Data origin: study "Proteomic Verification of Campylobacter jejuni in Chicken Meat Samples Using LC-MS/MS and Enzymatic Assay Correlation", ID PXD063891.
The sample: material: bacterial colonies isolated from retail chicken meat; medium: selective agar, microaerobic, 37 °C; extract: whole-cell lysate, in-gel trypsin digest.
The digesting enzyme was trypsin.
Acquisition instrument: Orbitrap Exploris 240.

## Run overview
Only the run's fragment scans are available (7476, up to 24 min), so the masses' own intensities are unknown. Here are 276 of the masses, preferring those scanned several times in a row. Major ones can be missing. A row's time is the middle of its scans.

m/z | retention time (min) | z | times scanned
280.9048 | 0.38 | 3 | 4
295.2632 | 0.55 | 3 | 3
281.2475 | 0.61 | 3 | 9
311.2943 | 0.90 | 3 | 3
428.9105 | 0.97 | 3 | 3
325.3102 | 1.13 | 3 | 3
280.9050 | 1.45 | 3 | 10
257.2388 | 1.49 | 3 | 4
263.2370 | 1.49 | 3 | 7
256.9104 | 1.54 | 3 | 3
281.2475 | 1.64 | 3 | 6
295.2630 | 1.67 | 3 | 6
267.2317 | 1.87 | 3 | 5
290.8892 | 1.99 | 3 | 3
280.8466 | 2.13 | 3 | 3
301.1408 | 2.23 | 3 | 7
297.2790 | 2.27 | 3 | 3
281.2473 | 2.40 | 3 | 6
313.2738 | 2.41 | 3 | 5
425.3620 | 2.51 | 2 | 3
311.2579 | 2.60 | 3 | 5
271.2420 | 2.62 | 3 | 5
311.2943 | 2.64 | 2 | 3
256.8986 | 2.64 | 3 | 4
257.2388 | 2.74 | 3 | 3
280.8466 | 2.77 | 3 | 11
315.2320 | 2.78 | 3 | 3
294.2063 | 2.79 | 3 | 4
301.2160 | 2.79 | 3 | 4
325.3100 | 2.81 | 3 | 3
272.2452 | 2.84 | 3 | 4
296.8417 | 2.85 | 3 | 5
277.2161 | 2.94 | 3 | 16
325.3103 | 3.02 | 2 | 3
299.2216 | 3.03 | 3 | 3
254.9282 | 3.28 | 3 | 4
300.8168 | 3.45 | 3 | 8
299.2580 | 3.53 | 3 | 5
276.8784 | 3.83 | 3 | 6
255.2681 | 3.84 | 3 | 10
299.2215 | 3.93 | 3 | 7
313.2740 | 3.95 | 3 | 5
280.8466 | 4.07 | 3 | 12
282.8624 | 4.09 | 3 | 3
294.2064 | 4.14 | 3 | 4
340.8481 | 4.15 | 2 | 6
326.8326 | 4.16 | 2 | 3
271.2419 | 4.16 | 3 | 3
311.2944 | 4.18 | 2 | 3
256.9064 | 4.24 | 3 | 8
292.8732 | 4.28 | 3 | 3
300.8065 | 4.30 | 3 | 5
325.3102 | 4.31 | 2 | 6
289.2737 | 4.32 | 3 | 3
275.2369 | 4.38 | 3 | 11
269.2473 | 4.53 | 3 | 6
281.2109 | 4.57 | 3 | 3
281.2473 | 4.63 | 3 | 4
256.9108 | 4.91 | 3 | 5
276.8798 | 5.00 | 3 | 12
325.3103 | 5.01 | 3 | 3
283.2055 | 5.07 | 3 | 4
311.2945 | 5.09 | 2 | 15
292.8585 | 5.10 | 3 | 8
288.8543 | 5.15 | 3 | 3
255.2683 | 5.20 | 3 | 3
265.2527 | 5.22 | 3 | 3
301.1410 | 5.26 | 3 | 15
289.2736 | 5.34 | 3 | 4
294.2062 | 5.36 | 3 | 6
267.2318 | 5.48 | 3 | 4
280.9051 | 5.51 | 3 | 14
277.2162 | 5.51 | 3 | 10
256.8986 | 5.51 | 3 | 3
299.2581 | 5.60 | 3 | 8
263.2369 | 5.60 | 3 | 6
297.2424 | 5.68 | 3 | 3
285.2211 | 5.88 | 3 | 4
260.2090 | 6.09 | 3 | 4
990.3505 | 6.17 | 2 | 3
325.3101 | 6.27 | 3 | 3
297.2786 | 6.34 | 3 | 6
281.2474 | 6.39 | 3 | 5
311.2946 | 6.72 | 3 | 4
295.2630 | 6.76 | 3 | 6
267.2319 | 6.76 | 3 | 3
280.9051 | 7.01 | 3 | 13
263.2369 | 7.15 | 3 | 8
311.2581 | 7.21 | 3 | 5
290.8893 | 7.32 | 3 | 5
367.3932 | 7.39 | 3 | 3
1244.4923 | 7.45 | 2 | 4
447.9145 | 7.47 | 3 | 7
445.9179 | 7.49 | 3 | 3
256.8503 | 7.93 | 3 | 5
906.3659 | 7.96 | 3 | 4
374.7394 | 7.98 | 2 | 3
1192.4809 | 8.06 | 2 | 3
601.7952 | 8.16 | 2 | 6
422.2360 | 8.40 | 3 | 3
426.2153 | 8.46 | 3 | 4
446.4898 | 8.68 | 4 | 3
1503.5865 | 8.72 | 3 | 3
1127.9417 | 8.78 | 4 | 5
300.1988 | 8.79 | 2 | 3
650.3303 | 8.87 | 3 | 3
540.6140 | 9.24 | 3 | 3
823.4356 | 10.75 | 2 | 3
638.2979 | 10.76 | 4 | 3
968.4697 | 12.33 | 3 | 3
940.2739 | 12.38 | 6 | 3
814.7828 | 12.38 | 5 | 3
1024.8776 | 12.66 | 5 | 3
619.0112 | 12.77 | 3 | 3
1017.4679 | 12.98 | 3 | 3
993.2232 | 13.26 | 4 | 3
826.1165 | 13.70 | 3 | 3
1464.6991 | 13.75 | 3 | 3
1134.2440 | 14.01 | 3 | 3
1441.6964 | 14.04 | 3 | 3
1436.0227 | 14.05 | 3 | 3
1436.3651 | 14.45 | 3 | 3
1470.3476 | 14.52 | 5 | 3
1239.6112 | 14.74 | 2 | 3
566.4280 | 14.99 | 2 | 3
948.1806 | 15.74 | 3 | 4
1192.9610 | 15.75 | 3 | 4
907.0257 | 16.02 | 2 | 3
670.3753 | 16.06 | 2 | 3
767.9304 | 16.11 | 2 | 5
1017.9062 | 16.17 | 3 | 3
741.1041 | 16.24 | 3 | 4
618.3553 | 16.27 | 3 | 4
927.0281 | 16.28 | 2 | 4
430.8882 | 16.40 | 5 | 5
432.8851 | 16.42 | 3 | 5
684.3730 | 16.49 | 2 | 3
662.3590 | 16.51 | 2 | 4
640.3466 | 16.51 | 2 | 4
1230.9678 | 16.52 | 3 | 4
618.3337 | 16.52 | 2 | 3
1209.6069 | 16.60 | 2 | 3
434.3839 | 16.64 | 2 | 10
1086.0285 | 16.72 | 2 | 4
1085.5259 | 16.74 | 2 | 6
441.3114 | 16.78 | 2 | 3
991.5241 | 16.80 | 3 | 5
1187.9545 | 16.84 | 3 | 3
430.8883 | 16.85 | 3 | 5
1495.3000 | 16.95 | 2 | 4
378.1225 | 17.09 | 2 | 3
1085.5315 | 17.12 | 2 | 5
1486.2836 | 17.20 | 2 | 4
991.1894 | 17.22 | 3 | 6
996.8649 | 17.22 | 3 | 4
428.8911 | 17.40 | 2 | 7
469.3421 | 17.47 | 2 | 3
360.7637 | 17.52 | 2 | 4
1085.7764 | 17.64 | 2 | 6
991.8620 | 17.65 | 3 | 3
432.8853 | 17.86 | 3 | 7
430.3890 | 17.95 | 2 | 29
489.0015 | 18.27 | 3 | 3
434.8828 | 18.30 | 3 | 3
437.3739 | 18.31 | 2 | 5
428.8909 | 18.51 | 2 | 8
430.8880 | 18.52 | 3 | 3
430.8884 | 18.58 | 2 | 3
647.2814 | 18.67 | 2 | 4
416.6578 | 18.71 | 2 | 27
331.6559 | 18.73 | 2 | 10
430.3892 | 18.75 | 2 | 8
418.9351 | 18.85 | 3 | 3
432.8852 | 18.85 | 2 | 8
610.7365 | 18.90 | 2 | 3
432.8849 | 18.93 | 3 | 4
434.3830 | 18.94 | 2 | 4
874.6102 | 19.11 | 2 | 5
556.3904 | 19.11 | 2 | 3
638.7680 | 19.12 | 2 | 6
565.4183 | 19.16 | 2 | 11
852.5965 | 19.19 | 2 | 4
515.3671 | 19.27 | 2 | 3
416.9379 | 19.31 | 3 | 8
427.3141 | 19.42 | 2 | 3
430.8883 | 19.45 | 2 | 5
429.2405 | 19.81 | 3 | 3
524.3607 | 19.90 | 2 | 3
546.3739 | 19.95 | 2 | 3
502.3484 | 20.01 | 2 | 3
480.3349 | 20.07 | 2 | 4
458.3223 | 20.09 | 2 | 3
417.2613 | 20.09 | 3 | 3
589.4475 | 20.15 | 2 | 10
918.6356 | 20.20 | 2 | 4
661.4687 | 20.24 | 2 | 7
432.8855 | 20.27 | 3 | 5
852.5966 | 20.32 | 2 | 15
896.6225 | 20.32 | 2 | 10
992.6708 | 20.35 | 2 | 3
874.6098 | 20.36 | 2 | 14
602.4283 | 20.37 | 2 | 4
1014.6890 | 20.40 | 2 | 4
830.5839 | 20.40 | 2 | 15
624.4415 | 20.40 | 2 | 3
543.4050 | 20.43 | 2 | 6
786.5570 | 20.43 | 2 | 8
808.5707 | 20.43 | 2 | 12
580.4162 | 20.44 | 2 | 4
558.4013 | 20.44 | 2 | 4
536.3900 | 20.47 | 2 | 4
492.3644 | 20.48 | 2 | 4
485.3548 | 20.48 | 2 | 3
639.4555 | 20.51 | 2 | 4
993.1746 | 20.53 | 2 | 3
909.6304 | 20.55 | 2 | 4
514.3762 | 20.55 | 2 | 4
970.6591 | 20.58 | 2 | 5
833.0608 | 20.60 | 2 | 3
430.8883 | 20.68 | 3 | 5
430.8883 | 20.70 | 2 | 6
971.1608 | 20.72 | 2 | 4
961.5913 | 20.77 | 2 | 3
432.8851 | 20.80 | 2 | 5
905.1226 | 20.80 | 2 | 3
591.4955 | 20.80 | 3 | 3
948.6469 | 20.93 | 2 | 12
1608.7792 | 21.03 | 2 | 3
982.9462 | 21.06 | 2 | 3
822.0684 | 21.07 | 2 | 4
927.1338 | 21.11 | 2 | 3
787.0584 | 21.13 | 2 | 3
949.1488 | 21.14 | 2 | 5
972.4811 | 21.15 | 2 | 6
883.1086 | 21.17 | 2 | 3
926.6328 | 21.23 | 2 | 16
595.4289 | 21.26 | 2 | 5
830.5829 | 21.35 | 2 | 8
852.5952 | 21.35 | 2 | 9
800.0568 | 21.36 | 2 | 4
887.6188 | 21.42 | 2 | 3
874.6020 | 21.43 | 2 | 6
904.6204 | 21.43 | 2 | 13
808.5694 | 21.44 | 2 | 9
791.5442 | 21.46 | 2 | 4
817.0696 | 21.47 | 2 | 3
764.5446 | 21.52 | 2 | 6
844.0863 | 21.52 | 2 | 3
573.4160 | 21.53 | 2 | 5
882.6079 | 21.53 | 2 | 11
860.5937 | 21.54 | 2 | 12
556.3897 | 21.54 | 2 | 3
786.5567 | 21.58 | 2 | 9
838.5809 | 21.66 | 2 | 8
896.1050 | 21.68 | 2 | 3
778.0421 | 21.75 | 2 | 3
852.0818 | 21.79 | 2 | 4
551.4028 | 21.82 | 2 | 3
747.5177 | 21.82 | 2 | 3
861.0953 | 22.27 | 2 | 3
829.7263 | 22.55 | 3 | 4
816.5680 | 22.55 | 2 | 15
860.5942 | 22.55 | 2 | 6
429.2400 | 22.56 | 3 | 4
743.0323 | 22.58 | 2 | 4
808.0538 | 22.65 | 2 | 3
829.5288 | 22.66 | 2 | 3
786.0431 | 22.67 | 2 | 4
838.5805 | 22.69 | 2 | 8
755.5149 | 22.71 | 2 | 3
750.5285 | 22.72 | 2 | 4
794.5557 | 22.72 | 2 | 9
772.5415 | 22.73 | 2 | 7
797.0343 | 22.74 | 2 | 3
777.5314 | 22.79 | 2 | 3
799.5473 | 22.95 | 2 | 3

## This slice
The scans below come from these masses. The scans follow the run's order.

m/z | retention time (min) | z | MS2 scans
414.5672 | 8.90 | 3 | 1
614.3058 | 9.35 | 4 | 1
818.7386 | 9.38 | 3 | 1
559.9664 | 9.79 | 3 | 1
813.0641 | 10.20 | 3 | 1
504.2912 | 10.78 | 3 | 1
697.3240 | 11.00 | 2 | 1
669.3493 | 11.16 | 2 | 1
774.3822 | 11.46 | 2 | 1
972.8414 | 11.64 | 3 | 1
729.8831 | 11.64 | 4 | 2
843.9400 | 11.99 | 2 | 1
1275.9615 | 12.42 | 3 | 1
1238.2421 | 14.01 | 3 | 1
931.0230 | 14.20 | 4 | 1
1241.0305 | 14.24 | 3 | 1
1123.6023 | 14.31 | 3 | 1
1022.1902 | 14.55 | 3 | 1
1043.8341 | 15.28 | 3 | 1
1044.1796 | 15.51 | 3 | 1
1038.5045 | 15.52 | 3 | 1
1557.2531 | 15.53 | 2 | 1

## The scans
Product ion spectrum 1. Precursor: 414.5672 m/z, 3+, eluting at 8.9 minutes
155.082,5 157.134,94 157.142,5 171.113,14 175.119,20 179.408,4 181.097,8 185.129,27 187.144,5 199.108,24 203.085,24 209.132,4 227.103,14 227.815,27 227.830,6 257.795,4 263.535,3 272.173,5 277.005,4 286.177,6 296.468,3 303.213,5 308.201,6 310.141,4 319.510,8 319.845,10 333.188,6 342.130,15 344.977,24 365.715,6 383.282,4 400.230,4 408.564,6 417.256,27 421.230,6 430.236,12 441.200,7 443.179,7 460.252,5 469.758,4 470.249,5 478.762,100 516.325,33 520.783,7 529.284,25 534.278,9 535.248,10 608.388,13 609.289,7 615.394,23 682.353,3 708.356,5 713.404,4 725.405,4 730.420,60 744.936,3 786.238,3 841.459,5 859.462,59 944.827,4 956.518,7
Putative IDs:
1. ALTPEDVVNKR - 0.99
Peak assignments: y1 175.119, y2 303.213, y3 417.256, y3++ 209.132, y4 516.325, y5 615.394, y5++ 308.201, y6 730.420, y6++ 365.715, y7 859.462, y7++ 430.236, y8 956.518, y8++ 478.762, y8+++ 319.510, y9++ 529.284, b2 185.129, b3 286.177, y3-NH3 400.230, y7-H2O 841.459, y7-H2O++ 421.230, y8-H2O++ 469.758, y8-NH3++ 470.249, b6-H2O 609.289, b7-H2O 708.356, a2 157.134, precursor-H2O+++ 408.564, TP-CO internal 171.113, TP-H2O internal 181.097, TP internal 199.108, PE internal 227.103, PED internal 342.130, PEDV internal 441.200, TPED internal 443.179

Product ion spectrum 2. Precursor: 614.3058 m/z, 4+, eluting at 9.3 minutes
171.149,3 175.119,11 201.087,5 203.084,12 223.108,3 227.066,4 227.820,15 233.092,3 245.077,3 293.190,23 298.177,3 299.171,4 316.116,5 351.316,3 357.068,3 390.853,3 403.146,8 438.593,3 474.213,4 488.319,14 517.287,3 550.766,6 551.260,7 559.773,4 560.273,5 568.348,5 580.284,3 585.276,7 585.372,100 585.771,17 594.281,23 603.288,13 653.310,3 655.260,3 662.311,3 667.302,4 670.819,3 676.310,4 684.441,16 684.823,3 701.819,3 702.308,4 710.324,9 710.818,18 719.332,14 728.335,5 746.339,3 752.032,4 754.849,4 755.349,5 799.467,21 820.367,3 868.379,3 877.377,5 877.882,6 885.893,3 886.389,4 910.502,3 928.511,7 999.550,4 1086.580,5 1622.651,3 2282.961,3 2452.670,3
Putative IDs:
1. QAVVHHTSGSNSYSAEDVPSIIR - 0.99
Peak assignments: y1 175.119, y4 488.319, y5 585.372, y5++ 293.190, y6 684.441, y7 799.467, y8 928.511, y9 999.550, y10 1086.580, b3 299.171, b11++ 559.773, b12++ 603.288, b13++ 684.823, b14++ 728.335, b17++ 885.893, y5-NH3 568.348, y8-H2O 910.502, b5-H2O 517.287, b11-H2O++ 550.766, b11-NH3++ 551.260, b12-H2O++ 594.281, b13-NH3++ 676.310, b14-H2O++ 719.332, b15-H2O++ 754.849, b17-NH3++ 877.377, AE internal 201.087, ED-H2O internal 227.066, ED internal 245.077, PSI internal 298.177, AED internal 316.116, SAED internal 403.146, b11++ M+1 560.273, b15-H2O++ M+1 755.349, b17-NH3++ M+1 877.882, b17++ M+1 886.389

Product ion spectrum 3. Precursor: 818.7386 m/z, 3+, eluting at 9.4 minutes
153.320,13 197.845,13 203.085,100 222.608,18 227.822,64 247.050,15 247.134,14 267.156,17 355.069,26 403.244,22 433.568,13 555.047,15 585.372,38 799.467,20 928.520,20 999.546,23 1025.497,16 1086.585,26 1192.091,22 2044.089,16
The same neutral mass as scan 2, in a different charge state and at about the same time. The peaks in common include scan 2's y5, y7, y9 and y10.
Putative IDs:
1. QAVVHHTSGSNSYSAEDVPSIIR - 0.60
Peak assignments: y5 585.372, y7 799.467, y9 999.546, y10 1086.585

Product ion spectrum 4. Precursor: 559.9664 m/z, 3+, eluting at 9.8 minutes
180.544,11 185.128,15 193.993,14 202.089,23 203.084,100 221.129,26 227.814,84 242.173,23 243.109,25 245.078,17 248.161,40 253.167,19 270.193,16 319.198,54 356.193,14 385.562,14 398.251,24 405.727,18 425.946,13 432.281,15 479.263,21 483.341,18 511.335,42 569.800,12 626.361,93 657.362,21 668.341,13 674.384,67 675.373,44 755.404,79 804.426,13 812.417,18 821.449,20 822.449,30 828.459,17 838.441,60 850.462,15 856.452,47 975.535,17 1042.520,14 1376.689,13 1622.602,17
Putative IDs:
1. LRQIDETFNGAIATK as its M+1 isotope - 0.55
2. LRQIDETFN[+0.9840]GAIATK - 0.45
A deamidated peptide is hard to tell from a heavier isotope of the unmodified one.
Peak assignments (top candidate): y2 248.161, y3 319.198, y4 432.281, y7 674.384, y8 821.449, b2 270.193, b3 398.251, b4 511.335, b5 626.361, b6 755.404, b7 856.452, y7-NH3 657.362, y8-NH3 804.426, b2-NH3 253.167, b7-H2O 838.441, a4 483.341, a7 828.459, AI internal 185.128, NGA internal 243.109, DE internal 245.078, NGAI internal 356.193, y8 M+1 822.449

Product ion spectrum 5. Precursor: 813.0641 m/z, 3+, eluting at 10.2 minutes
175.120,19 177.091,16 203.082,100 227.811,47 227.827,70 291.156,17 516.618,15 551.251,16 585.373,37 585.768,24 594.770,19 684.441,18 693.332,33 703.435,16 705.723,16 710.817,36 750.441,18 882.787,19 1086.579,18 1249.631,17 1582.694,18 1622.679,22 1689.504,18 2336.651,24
Compared with scan 2, the neutral mass is about 17.02 Da lighter. Shared peaks include scan 2's y1, y5, y6 and y10. Shifted by that mass, divided by the ion's charge: that scan's b11++ to 551.251, b12++ to 594.770.
Putative IDs:
1. [-17.0265]-QAVVHHTSGSNSYSAEDVPSIIR - 0.90
Peak assignments: y1 175.120, y5 585.373, y6 684.441, y10 1086.579, y11 1249.631, b11++ 551.251, b12++ 594.770, b12-H2O++ 585.768, b14-H2O++ 710.817

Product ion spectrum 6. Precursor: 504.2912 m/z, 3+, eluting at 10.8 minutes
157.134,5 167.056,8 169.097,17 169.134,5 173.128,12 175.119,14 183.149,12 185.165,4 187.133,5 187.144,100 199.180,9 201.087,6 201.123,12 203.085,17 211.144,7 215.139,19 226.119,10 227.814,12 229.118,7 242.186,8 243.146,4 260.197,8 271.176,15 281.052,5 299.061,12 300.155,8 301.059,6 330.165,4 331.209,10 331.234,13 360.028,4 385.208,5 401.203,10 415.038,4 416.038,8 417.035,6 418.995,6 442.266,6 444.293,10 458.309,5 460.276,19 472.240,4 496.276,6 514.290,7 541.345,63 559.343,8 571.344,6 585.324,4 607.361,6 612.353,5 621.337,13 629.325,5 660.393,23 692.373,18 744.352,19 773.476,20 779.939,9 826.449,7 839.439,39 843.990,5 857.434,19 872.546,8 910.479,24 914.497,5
Putative IDs:
1. KQTAAEDLIPLVGR - 0.99
Peak assignments: y1 175.119, y3 331.209, y4 444.293, y5 541.345, y5++ 271.176, b6 629.325, b7 744.352, b8 857.434

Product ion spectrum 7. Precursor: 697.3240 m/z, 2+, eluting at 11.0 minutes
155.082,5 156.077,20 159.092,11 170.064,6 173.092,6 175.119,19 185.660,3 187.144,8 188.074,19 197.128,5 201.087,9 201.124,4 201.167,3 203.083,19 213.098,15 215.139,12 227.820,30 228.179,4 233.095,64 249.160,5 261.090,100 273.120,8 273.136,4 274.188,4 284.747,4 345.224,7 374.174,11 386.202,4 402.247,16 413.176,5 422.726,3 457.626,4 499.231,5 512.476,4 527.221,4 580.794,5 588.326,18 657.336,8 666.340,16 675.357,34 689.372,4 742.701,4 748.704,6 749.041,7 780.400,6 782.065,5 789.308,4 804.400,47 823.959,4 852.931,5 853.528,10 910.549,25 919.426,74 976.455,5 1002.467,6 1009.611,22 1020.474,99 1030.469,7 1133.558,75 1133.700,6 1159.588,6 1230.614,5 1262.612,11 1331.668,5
Putative IDs:
1. MELTDESWGAVR - 0.99
Peak assignments: y1 175.119, y2 274.188, y3 345.224, y4 402.247, y5 588.326, y6 675.357, y7 804.400, y8 919.426, y9 1020.474, y10 1133.558, y11 1262.612, b2 261.090, b3 374.174, y9-H2O 1002.467, a2 233.095, LT-CO internal 187.144, LT-H2O internal 197.128, LT internal 215.139, immonium W 159.092

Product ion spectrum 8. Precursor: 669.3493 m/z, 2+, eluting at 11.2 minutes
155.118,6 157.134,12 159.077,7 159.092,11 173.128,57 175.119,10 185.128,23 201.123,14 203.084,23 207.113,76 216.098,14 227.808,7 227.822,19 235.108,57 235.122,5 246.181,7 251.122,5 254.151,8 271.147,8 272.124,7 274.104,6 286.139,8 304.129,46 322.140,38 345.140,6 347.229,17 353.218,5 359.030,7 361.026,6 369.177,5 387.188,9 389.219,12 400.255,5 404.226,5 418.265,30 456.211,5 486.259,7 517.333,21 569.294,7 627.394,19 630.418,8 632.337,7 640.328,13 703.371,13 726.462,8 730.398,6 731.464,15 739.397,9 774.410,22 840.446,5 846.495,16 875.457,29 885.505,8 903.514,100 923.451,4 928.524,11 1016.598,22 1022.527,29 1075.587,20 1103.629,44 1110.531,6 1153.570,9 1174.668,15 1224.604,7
Putative IDs:
1. IAMFTAAEVAASR - 0.99
Peak assignments: y1 175.119, y4 404.226, y6 632.337, y7 703.371, y8 774.410, y9 875.457, y10 1022.527, y11 1153.570, y12 1224.604, b2 185.128, a2 157.134

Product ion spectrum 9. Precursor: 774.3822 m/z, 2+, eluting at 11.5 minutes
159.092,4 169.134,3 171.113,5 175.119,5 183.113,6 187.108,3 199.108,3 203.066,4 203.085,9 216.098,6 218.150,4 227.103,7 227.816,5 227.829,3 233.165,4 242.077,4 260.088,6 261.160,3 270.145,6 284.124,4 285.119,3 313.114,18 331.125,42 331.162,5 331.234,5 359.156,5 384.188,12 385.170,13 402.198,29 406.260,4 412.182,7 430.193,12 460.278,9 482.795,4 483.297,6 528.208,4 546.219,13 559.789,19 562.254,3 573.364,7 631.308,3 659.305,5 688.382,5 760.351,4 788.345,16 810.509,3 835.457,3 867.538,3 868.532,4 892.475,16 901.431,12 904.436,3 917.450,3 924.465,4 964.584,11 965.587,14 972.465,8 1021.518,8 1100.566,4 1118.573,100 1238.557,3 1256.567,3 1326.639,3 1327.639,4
Putative IDs:
1. AGSDVPEGFDIEIAK - 0.99
Peak assignments: y2 218.150, y3 331.234, y4 460.278, y5 573.364, y6 688.382, y7 835.457, y8 892.475, y9 1021.518, y10 1118.573, y10++ 559.789, b3 216.098, b4 331.125, b5 430.193, y10-H2O 1100.566, b4-H2O 313.114, b5-H2O 412.182, a5 402.198, PE-CO internal 199.108, SD internal 203.066, PE internal 227.103, GSD-H2O internal 242.077, GSD internal 260.088, PEG internal 284.124, GSDV internal 359.156, PEGFD internal 546.219, PEGFDI internal 659.305

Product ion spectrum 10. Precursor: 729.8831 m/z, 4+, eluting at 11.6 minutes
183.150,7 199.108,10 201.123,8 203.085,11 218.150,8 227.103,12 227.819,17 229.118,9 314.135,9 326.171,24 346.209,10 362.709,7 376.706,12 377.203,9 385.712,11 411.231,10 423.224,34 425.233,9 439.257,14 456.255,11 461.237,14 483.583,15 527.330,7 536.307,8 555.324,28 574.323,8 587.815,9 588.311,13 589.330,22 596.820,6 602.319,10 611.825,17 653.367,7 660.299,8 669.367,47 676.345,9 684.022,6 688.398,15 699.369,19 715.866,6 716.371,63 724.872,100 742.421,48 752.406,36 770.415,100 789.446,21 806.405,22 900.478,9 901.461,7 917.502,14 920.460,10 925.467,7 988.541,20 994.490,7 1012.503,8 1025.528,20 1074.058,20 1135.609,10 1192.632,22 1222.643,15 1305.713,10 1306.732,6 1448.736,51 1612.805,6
Putative IDs:
1. ARDLVNTPPLDLYPESFAQTVKDQAK - 0.99
Peak assignments: y2 218.150, y3 346.209, y4 461.237, y5 589.330, y6 688.398, y7 789.446, y8 917.502, y9 988.541, y10 1135.609, y11 1222.643, y11++ 611.825, y12++ 676.345, y13 1448.736, y13++ 724.872, y13+++ 483.583, y14++ 806.405, y16++ 920.460, y18++ 1025.528, y18+++ 684.022, y19++ 1074.058, y19+++ 716.371, b4 456.255, b5 555.324, b6 669.367, b7 770.415, b7++ 385.712, b11 1192.632, b11++ 596.820, b12 1305.713, b12++ 653.367, y2-NH3 201.123, y13-H2O++ 715.866, b7-H2O 752.406, b7-H2O++ 376.706, b8-H2O++ 425.233, b11-H2O++ 587.815, b11-NH3++ 588.311, a5 527.330, a7 742.421, TP internal 199.108, PE internal 227.103, DL internal 229.118, PES internal 314.135, PLD internal 326.171, PPLD internal 423.224, PLDL internal 439.257, PPLDL internal 536.307, PLDLY internal 602.319, PESFAQ internal 660.299, PPLDLY internal 699.369

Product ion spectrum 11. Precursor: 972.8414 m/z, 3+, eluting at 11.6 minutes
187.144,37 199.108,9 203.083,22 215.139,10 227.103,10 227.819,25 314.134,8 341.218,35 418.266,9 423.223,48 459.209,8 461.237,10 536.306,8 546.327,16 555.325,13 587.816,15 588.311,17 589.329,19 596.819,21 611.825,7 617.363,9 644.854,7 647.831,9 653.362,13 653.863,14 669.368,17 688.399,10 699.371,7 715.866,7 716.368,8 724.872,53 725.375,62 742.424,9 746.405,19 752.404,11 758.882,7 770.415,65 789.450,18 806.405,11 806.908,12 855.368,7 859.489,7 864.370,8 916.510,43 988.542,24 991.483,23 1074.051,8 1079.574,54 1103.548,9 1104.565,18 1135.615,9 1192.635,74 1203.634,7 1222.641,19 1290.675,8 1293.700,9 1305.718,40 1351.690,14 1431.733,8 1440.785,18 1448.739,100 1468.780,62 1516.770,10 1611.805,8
The same neutral mass as scan 10, in a different charge state and at about the same time. Recurring here: scan 10's y9, y10, y11, y11++, y13, y13++, y14++ and y19++.
Putative IDs:
1. ARDLVNTPPLDLYPESFAQTVKDQAK - 0.99
Peak assignments: y4 461.237, y5 589.329, y6 688.399, y7 789.450, y9 988.542, y10 1135.615, y11 1222.641, y11++ 611.825, y12 1351.690, y13 1448.739, y13++ 724.872, y14 1611.805, y14++ 806.405, y19++ 1074.051, b5 555.325, b6 669.368, b7 770.415, b11 1192.635, b11++ 596.819, b12 1305.718, b12++ 653.362, b13 1468.780, y13-H2O++ 715.866, b7-H2O 752.404, b11-H2O++ 587.816, b11-NH3++ 588.311, b12-NH3++ 644.854, a7 742.424, a13 1440.785, TP internal 199.108, PE internal 227.103, PES internal 314.134, PPLD internal 423.223, PPLDL internal 536.306, PPLDLY internal 699.371, b12++ M+1 653.863, y13-H2O++ M+1 716.368, y13++ M+1 725.375, y14++ M+1 806.908
Another precursor seems to contribute: TIEDLKTM[+15.9949]GDDYNNTLYGIEAGAGLTK, charge 3, m/z 973.80; its peaks: b2 215.139, y4 418.266, b4 459.209, y6 546.327, y7 617.363, y8 746.405, y9 859.489, y10 916.510, y11 1079.574, y13 1293.700

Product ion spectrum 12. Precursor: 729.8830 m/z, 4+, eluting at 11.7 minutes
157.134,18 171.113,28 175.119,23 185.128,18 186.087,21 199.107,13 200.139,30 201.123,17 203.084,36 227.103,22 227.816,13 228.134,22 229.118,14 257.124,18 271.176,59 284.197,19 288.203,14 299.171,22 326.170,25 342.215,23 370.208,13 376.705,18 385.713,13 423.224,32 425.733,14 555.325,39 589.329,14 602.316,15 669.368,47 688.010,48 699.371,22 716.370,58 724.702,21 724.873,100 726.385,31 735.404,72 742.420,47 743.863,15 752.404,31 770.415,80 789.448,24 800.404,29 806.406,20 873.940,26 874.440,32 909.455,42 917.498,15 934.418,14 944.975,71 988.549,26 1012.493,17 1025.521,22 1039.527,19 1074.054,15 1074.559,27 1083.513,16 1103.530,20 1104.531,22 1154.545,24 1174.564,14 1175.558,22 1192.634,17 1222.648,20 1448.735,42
The same precursor as scan 10 and at about the same time. Shared peaks include scan 10's y9, y11, y13, y13++, y14++, y18++, y19++ and y19+++.
Putative IDs:
1. ARDLVNTPPLDLYPESFAQTVKDQAK - 0.90
Peak assignments: y5 589.329, y7 789.448, y8 917.498, y9 988.549, y11 1222.648, y13 1448.735, y13++ 724.873, y14++ 806.406, y18++ 1025.521, y19++ 1074.054, y19+++ 716.370, b5 555.325, b6 669.368, b7 770.415, b7++ 385.713, b11 1192.634, y2-H2O 200.139, y2-NH3 201.123, b7-H2O 752.404, b7-H2O++ 376.705, b13-NH3++ 726.385, a7 742.420, PLD internal 326.170, PPLD internal 423.224, PLDLY internal 602.316, PPLDLY internal 699.371, y19++ M+1 1074.559

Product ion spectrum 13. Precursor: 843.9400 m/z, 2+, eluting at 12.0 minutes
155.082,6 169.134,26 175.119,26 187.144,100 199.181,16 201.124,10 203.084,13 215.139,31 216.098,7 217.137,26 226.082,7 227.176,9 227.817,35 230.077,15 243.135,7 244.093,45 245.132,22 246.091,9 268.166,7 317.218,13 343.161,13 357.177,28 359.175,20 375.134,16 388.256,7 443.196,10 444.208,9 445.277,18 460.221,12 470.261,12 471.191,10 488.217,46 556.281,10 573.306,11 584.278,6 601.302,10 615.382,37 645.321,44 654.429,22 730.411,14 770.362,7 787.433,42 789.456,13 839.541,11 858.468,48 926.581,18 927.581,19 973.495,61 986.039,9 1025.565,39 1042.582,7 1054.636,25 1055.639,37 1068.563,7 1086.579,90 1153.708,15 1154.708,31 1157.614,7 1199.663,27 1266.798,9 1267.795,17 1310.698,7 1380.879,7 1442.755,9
Putative IDs:
1. LMNEILDAGN[+0.9840]GLGAAVK - 0.99
Peak assignments: y3 317.218, y4 388.256, y5 445.277, y7 615.382, y8 730.411, y9 787.433, y10 858.468, y11 973.495, y12 1086.579, y13 1199.663, y15 1442.755, b2 245.132, b3 359.175, b4 488.217, b5 601.302, y12-H2O 1068.563, y14-H2O 1310.698, b4-NH3 471.191, b5-NH3 584.278, a2 217.137, a4 460.221, a5 573.306, GN[+0.9840]G internal 230.077, DAG internal 244.093, GN[+0.9840]GL internal 343.161, NEI internal 357.177, MNE internal 375.134, NEIL internal 470.261

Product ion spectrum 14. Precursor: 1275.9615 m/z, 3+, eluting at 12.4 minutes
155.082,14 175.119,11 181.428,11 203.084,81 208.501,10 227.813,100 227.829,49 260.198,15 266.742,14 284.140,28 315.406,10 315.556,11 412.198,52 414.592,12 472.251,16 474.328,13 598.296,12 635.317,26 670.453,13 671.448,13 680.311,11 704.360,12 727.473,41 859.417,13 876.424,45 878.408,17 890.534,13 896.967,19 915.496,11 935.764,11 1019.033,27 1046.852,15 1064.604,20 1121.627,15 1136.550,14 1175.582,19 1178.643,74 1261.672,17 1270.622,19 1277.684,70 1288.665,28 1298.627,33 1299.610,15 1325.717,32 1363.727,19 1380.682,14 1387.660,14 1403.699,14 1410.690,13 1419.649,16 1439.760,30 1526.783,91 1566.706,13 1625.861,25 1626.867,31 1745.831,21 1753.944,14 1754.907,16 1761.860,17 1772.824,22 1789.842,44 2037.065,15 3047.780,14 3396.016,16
Putative IDs:
1. LSDRYPGSPTTLNNDGTPWQVSNFGGSSYGPVTLLK - 0.99
Peak assignments: y2 260.198, y4 474.328, y6 670.453, y7 727.473, y8 890.534, y10 1064.604, y11 1121.627, y12 1178.643, y13 1325.717, y14 1439.760, y15 1526.783, y16 1625.861, y17 1753.944, y19 2037.065, y19++ 1019.033, b4 472.251, b5 635.317, b8 876.424, b11 1175.582, b12 1288.665, b17 1789.842, b17-NH3 1772.824, a17 1761.860, PG internal 155.082, PW internal 284.140, PWQ internal 412.198, y16 M+1 1626.867

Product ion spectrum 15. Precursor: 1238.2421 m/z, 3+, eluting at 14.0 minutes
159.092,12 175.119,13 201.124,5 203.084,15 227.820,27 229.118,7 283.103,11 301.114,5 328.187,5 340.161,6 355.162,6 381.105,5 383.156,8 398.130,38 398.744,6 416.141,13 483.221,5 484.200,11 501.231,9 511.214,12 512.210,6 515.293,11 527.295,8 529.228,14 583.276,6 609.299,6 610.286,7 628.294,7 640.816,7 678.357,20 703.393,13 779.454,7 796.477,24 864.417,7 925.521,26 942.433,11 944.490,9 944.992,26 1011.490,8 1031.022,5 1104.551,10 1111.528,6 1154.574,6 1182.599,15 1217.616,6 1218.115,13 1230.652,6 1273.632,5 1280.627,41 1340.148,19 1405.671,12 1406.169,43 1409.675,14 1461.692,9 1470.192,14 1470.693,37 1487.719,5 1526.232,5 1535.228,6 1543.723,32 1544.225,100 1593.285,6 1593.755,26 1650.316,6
Putative IDs:
1. EGNDLVFEMDEAGVFGDTALVFGQMDEPPGTRLR - 0.90
Peak assignments: y1 175.119, y7 796.477, y7++ 398.744, y8 925.521, y17++ 944.490, y23++ 1217.616, b3 301.114, b4 416.141, b5 529.228, b6 628.294, y7-NH3 779.454, y24-NH3++ 1273.632, b3-H2O 283.103, b4-H2O 398.130, b5-H2O 511.214, b6-H2O 610.286, a5 501.231, DLV internal 328.187, y23++ M+1 1218.115

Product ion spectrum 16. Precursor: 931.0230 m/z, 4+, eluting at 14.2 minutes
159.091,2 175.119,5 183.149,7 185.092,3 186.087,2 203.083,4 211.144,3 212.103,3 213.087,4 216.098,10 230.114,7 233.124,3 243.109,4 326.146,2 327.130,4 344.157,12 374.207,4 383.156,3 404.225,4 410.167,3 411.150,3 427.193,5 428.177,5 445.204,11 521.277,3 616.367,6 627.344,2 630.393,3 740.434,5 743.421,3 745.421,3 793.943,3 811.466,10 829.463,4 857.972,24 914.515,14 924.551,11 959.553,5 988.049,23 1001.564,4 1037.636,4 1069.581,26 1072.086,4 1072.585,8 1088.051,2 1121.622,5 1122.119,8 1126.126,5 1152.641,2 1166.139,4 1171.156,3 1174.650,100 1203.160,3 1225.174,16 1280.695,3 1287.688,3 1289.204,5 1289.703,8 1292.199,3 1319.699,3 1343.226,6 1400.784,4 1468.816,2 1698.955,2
Putative IDs:
1. KAQLADIAILTGGQVVSEEVGLKLDNVTLDLLGTAR - 0.99
Peak assignments: y1 175.119, y4 404.225, y6 630.393, y7 745.421, y9 959.553, y12 1287.688, y13 1400.784, y16 1698.955, y20++ 1072.086, y21++ 1121.622, y22++ 1171.156, y25++ 1292.199, y34+++ 1174.650, b6 627.344, b7 740.434, b8 811.466, b9 924.551, b10 1037.636, b23-NH3++ 1152.641, GTA-H2O internal 212.103, TGG internal 216.098, GTA internal 230.114, GGQ internal 243.109, TGGQ internal 344.157, y20++ M+1 1072.585, y21++ M+1 1122.119

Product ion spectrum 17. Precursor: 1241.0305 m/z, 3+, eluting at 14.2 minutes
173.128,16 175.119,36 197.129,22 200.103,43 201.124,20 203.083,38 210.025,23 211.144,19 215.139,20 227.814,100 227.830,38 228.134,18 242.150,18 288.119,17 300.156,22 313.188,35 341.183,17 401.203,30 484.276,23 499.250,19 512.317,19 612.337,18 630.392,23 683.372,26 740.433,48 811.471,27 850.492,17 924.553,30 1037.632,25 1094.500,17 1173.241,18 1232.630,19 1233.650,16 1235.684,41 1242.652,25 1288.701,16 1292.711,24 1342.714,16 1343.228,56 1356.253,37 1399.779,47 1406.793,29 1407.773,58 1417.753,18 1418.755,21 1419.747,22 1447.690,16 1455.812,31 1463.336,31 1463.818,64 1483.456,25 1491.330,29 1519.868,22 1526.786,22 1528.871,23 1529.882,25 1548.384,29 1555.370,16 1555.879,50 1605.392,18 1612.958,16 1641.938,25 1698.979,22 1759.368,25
Same neutral mass as scan 16, at another charge and at about the same time. The peaks in common include that scan's b7, b8, b9, b10, y1, y6 and y16.
Putative IDs:
1. KAQLADIAILTGGQVVSEEVGLKLDNVTLDLLGTAR - 0.75
2. AQLADIAILTGGQVVSEEVGLKLDNVTLDLLGTARK - 0.15
More than one peptide fits the precursor and some of the fragments.
Peak assignments (top candidate): y1 175.119, y6 630.392, y14 1528.871, y15 1641.938, y16 1698.979, y26++ 1342.714, y28++ 1455.812, y29++ 1491.330, y31++ 1605.392, b5 512.317, b7 740.433, b8 811.471, b9 924.553, b10 1037.632, b13-NH3 1235.684, LAD internal 300.156, AQL internal 313.188, y14 M+1 1529.882

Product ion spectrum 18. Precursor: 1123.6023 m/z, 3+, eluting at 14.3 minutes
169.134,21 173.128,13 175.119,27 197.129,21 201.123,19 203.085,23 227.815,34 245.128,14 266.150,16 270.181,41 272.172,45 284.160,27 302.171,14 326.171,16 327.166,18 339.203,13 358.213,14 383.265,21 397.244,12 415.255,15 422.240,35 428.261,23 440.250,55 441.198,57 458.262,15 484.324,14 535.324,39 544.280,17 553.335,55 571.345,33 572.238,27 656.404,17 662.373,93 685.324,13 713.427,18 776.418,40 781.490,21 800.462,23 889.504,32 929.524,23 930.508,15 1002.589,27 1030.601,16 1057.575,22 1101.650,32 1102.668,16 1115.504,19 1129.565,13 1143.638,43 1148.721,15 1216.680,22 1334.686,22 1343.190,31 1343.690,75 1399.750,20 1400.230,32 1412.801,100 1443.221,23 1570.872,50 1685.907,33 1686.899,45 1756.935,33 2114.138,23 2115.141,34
Putative IDs:
1. GVISTILPVEDMPFLADGTPVDVILNPHGVPR - 0.99
Peak assignments: y1 175.119, y2 272.172, y4 428.261, y6 662.373, y7 776.418, y8 889.504, y9 1002.589, y10 1101.650, y11 1216.680, y13 1412.801, y15 1570.872, y16 1685.907, y17 1756.935, y20 2114.138, y20++ 1057.575, y25++ 1343.190, b3 270.181, b5 458.262, b6 571.345, b8 781.490, b4-H2O 339.203, b5-H2O 440.250, b6-H2O 553.335, PV-CO internal 169.134, IS-CO internal 173.128, PV internal 197.129, IS internal 201.123, PF internal 245.128, IST-H2O internal 284.160, IST internal 302.171, PVE internal 326.171, PFL internal 358.213, ISTI internal 415.255, PVED internal 441.198, PFLAD internal 544.280, PVEDM internal 572.238, y25++ M+1 1343.690, y16 M+1 1686.899, y20 M+1 2115.141

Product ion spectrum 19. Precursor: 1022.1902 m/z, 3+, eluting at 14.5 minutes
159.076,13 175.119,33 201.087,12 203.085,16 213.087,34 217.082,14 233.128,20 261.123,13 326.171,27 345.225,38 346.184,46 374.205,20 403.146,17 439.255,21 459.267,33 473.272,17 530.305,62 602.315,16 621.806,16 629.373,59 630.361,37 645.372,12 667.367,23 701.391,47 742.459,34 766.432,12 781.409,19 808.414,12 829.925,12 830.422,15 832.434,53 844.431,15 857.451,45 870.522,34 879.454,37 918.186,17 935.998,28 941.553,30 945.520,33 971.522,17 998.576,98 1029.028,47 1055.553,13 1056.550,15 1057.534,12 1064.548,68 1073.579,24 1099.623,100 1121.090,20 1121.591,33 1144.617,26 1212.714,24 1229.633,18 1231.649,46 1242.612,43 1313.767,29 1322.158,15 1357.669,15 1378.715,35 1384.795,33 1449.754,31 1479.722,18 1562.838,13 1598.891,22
Putative IDs:
1. LEFRVPDPSSNPYLAFSAQLMAGLDGIR - 0.99
Peak assignments: y1 175.119, y3 345.225, y6 630.361, y7 701.391, y8 832.434, y9 945.520, y10 1073.579, y11 1144.617, y12 1231.649, y13 1378.715, y14 1449.754, y15 1562.838, b5 645.372, b7 857.451, b11 1242.612, b11++ 621.806, b14++ 808.414, y10-NH3 1056.550, PYL internal 374.205

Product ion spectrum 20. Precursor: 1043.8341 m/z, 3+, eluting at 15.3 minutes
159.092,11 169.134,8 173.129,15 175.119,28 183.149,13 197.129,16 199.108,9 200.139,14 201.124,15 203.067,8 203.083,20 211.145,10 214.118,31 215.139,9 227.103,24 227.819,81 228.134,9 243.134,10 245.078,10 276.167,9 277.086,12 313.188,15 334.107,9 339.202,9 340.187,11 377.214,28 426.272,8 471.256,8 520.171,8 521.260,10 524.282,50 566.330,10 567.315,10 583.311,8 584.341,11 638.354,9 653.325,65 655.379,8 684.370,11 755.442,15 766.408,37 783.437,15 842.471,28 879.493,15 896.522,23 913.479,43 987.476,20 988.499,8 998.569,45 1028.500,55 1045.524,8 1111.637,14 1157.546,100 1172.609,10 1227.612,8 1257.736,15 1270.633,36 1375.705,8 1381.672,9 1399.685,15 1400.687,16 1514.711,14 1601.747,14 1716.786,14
Putative IDs:
1. VNVGTLAQLIM[+15.9949]EGADSDEIEDFIEFTTR - 0.99
Peak assignments: y1 175.119, y2 276.167, y3 377.214, y4 524.282, y5 653.325, y6 766.408, y7 913.479, y8 1028.500, y9 1157.546, y10 1270.633, y11 1399.685, y12 1514.711, y13 1601.747, b2 214.118, b3 313.188, b5 471.256, b6 584.341, b7 655.379, b8 783.437, b9 896.522, y11-H2O 1381.672, b6-H2O 566.330, b6-NH3 567.315, b7-NH3 638.354, b9-NH3 879.493, a8 755.442, TL-H2O internal 197.129, DS internal 203.067, TL internal 215.139, EI internal 243.134, DE internal 245.078, M[+15.9949]E internal 277.086, M[+15.9949]EG internal 334.107, LAQL internal 426.272, y11 M+1 1400.687

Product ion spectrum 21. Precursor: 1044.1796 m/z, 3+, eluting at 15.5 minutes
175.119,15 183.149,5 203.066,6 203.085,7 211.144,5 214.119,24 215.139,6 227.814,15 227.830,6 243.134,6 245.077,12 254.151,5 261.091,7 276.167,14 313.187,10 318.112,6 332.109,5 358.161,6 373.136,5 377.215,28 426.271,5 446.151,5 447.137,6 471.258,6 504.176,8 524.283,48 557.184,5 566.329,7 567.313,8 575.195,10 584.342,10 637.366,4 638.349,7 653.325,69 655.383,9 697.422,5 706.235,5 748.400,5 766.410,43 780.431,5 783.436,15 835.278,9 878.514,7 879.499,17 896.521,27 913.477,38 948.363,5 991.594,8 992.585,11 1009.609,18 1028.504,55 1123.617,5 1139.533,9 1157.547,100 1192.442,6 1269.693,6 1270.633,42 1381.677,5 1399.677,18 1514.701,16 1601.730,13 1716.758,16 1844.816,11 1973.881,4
Putative IDs:
1. VNVGTLAQLIM[+15.9949]EGADSDEIEDFIEFTTR as its M+1 isotope - 0.99
Peak assignments: y1 175.119, y2 276.167, y3 377.215, y4 524.283, y5 653.325, y6 766.410, y7 913.477, y8 1028.504, y9 1157.547, y10 1270.633, y11 1399.677, y12 1514.701, y13 1601.730, y14 1716.758, y16 1844.816, b2 214.119, b3 313.187, b5 471.258, b6 584.342, b7 655.383, b8 783.436, b9 896.521, b10 1009.609, y6-H2O 748.400, y9-H2O 1139.533, y11-H2O 1381.677, b6-H2O 566.329, b6-NH3 567.313, b7-H2O 637.366, b7-NH3 638.349, b9-H2O 878.514, b9-NH3 879.499, b10-H2O 991.594, b10-NH3 992.585, DS internal 203.066, TL internal 215.139, EI internal 243.134, DE internal 245.077, SDE internal 332.109, DEI internal 358.161, EGAD internal 373.136, LAQL internal 426.271, DSDE internal 447.137

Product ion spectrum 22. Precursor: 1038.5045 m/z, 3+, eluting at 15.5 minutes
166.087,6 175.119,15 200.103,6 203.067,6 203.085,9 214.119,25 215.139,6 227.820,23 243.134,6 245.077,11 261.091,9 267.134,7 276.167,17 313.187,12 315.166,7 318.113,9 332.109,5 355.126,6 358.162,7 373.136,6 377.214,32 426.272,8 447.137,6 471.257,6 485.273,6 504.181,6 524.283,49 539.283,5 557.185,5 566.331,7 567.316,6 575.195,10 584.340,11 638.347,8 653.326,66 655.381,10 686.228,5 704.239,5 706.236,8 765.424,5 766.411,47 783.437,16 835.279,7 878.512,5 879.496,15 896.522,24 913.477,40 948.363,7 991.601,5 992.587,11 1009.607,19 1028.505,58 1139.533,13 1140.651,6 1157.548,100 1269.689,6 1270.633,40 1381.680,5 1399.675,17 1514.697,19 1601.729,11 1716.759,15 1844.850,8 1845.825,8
Relative to scan 20, the neutral mass is about 15.99 Da lighter. Recurring here: scan 20's y6, y7, y8, y9, y10, y11, y12 and y13.
Putative IDs:
1. VNVGTLAQLIMEGADSDEIEDFIEFTTR - 0.99
Peak assignments: y1 175.119, y2 276.167, y3 377.214, y4 524.283, y5 653.326, y6 766.411, y7 913.477, y8 1028.505, y9 1157.548, y10 1270.633, y11 1399.675, y12 1514.697, y13 1601.729, y14 1716.759, b2 214.119, b3 313.187, b5 471.257, b6 584.340, b7 655.381, b8 783.437, b9 896.522, b10 1009.607, b11 1140.651, b12 1269.689, y9-H2O 1139.533, b6-H2O 566.331, b6-NH3 567.316, b7-NH3 638.347, b8-H2O 765.424, b9-H2O 878.512, b9-NH3 879.496, b10-H2O 991.601, b10-NH3 992.587, AQ internal 200.103, DS internal 203.067, TL internal 215.139, EI internal 243.134, DE internal 245.077, ME internal 261.091, MEG internal 318.113, SDE internal 332.109, DEI internal 358.162, EGAD internal 373.136, LAQL internal 426.272, DSDE internal 447.137

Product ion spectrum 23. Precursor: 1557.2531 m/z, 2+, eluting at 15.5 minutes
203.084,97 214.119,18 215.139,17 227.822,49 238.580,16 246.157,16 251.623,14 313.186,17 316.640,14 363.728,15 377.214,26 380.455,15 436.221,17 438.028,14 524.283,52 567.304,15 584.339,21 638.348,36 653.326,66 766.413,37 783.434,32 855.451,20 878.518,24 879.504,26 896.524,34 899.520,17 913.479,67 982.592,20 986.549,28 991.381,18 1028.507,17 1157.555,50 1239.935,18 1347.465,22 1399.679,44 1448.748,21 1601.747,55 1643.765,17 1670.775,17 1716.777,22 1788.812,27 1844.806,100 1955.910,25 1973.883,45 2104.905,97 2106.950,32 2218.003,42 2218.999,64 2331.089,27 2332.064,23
Same neutral mass as scan 22, in a different charge state and at about the same time. Recurring here: that scan's y5, y6, y7, y8, y9, y11, y13 and y14.
Putative IDs:
1. VNVGTLAQLIMEGADSDEIEDFIEFTTR - 0.99
Peak assignments: y3 377.214, y4 524.283, y5 653.326, y6 766.413, y7 913.479, y8 1028.507, y9 1157.555, y11 1399.679, y13 1601.747, y14 1716.777, y16 1844.806, y17 1973.883, y18 2104.905, y19 2218.003, y20 2331.089, b2 214.119, b3 313.186, b6 584.339, b8 783.434, b9 896.524, b6-NH3 567.304, b7-NH3 638.348, b9-H2O 878.518, b9-NH3 879.504, TL internal 215.139, y19 M+1 2218.999

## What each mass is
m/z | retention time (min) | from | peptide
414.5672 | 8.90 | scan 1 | ALTPEDVVNKR
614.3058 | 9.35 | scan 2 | QAVVHHTSGSNSYSAEDVPSIIR
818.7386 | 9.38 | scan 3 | QAVVHHTSGSNSYSAEDVPSIIR (uncertain)
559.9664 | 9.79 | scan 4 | LRQIDETFNGAIATK as its M+1 isotope (uncertain)
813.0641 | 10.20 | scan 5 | [-17.0265]-QAVVHHTSGSNSYSAEDVPSIIR
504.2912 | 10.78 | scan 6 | KQTAAEDLIPLVGR
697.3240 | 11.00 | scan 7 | MELTDESWGAVR
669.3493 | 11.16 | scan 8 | IAMFTAAEVAASR
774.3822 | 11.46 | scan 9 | AGSDVPEGFDIEIAK
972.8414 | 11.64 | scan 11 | ARDLVNTPPLDLYPESFAQTVKDQAK
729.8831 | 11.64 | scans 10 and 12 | ARDLVNTPPLDLYPESFAQTVKDQAK
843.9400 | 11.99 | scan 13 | LMNEILDAGN[+0.9840]GLGAAVK
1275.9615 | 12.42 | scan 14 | LSDRYPGSPTTLNNDGTPWQVSNFGGSSYGPVTLLK
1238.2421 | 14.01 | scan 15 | EGNDLVFEMDEAGVFGDTALVFGQMDEPPGTRLR
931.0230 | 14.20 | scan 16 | KAQLADIAILTGGQVVSEEVGLKLDNVTLDLLGTAR
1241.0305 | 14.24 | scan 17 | KAQLADIAILTGGQVVSEEVGLKLDNVTLDLLGTAR (uncertain)
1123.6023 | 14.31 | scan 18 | GVISTILPVEDMPFLADGTPVDVILNPHGVPR
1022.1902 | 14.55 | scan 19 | LEFRVPDPSSNPYLAFSAQLMAGLDGIR
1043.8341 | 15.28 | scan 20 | VNVGTLAQLIM[+15.9949]EGADSDEIEDFIEFTTR
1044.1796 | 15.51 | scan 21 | VNVGTLAQLIM[+15.9949]EGADSDEIEDFIEFTTR as its M+1 isotope
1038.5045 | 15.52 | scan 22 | VNVGTLAQLIMEGADSDEIEDFIEFTTR
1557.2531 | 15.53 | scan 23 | VNVGTLAQLIMEGADSDEIEDFIEFTTR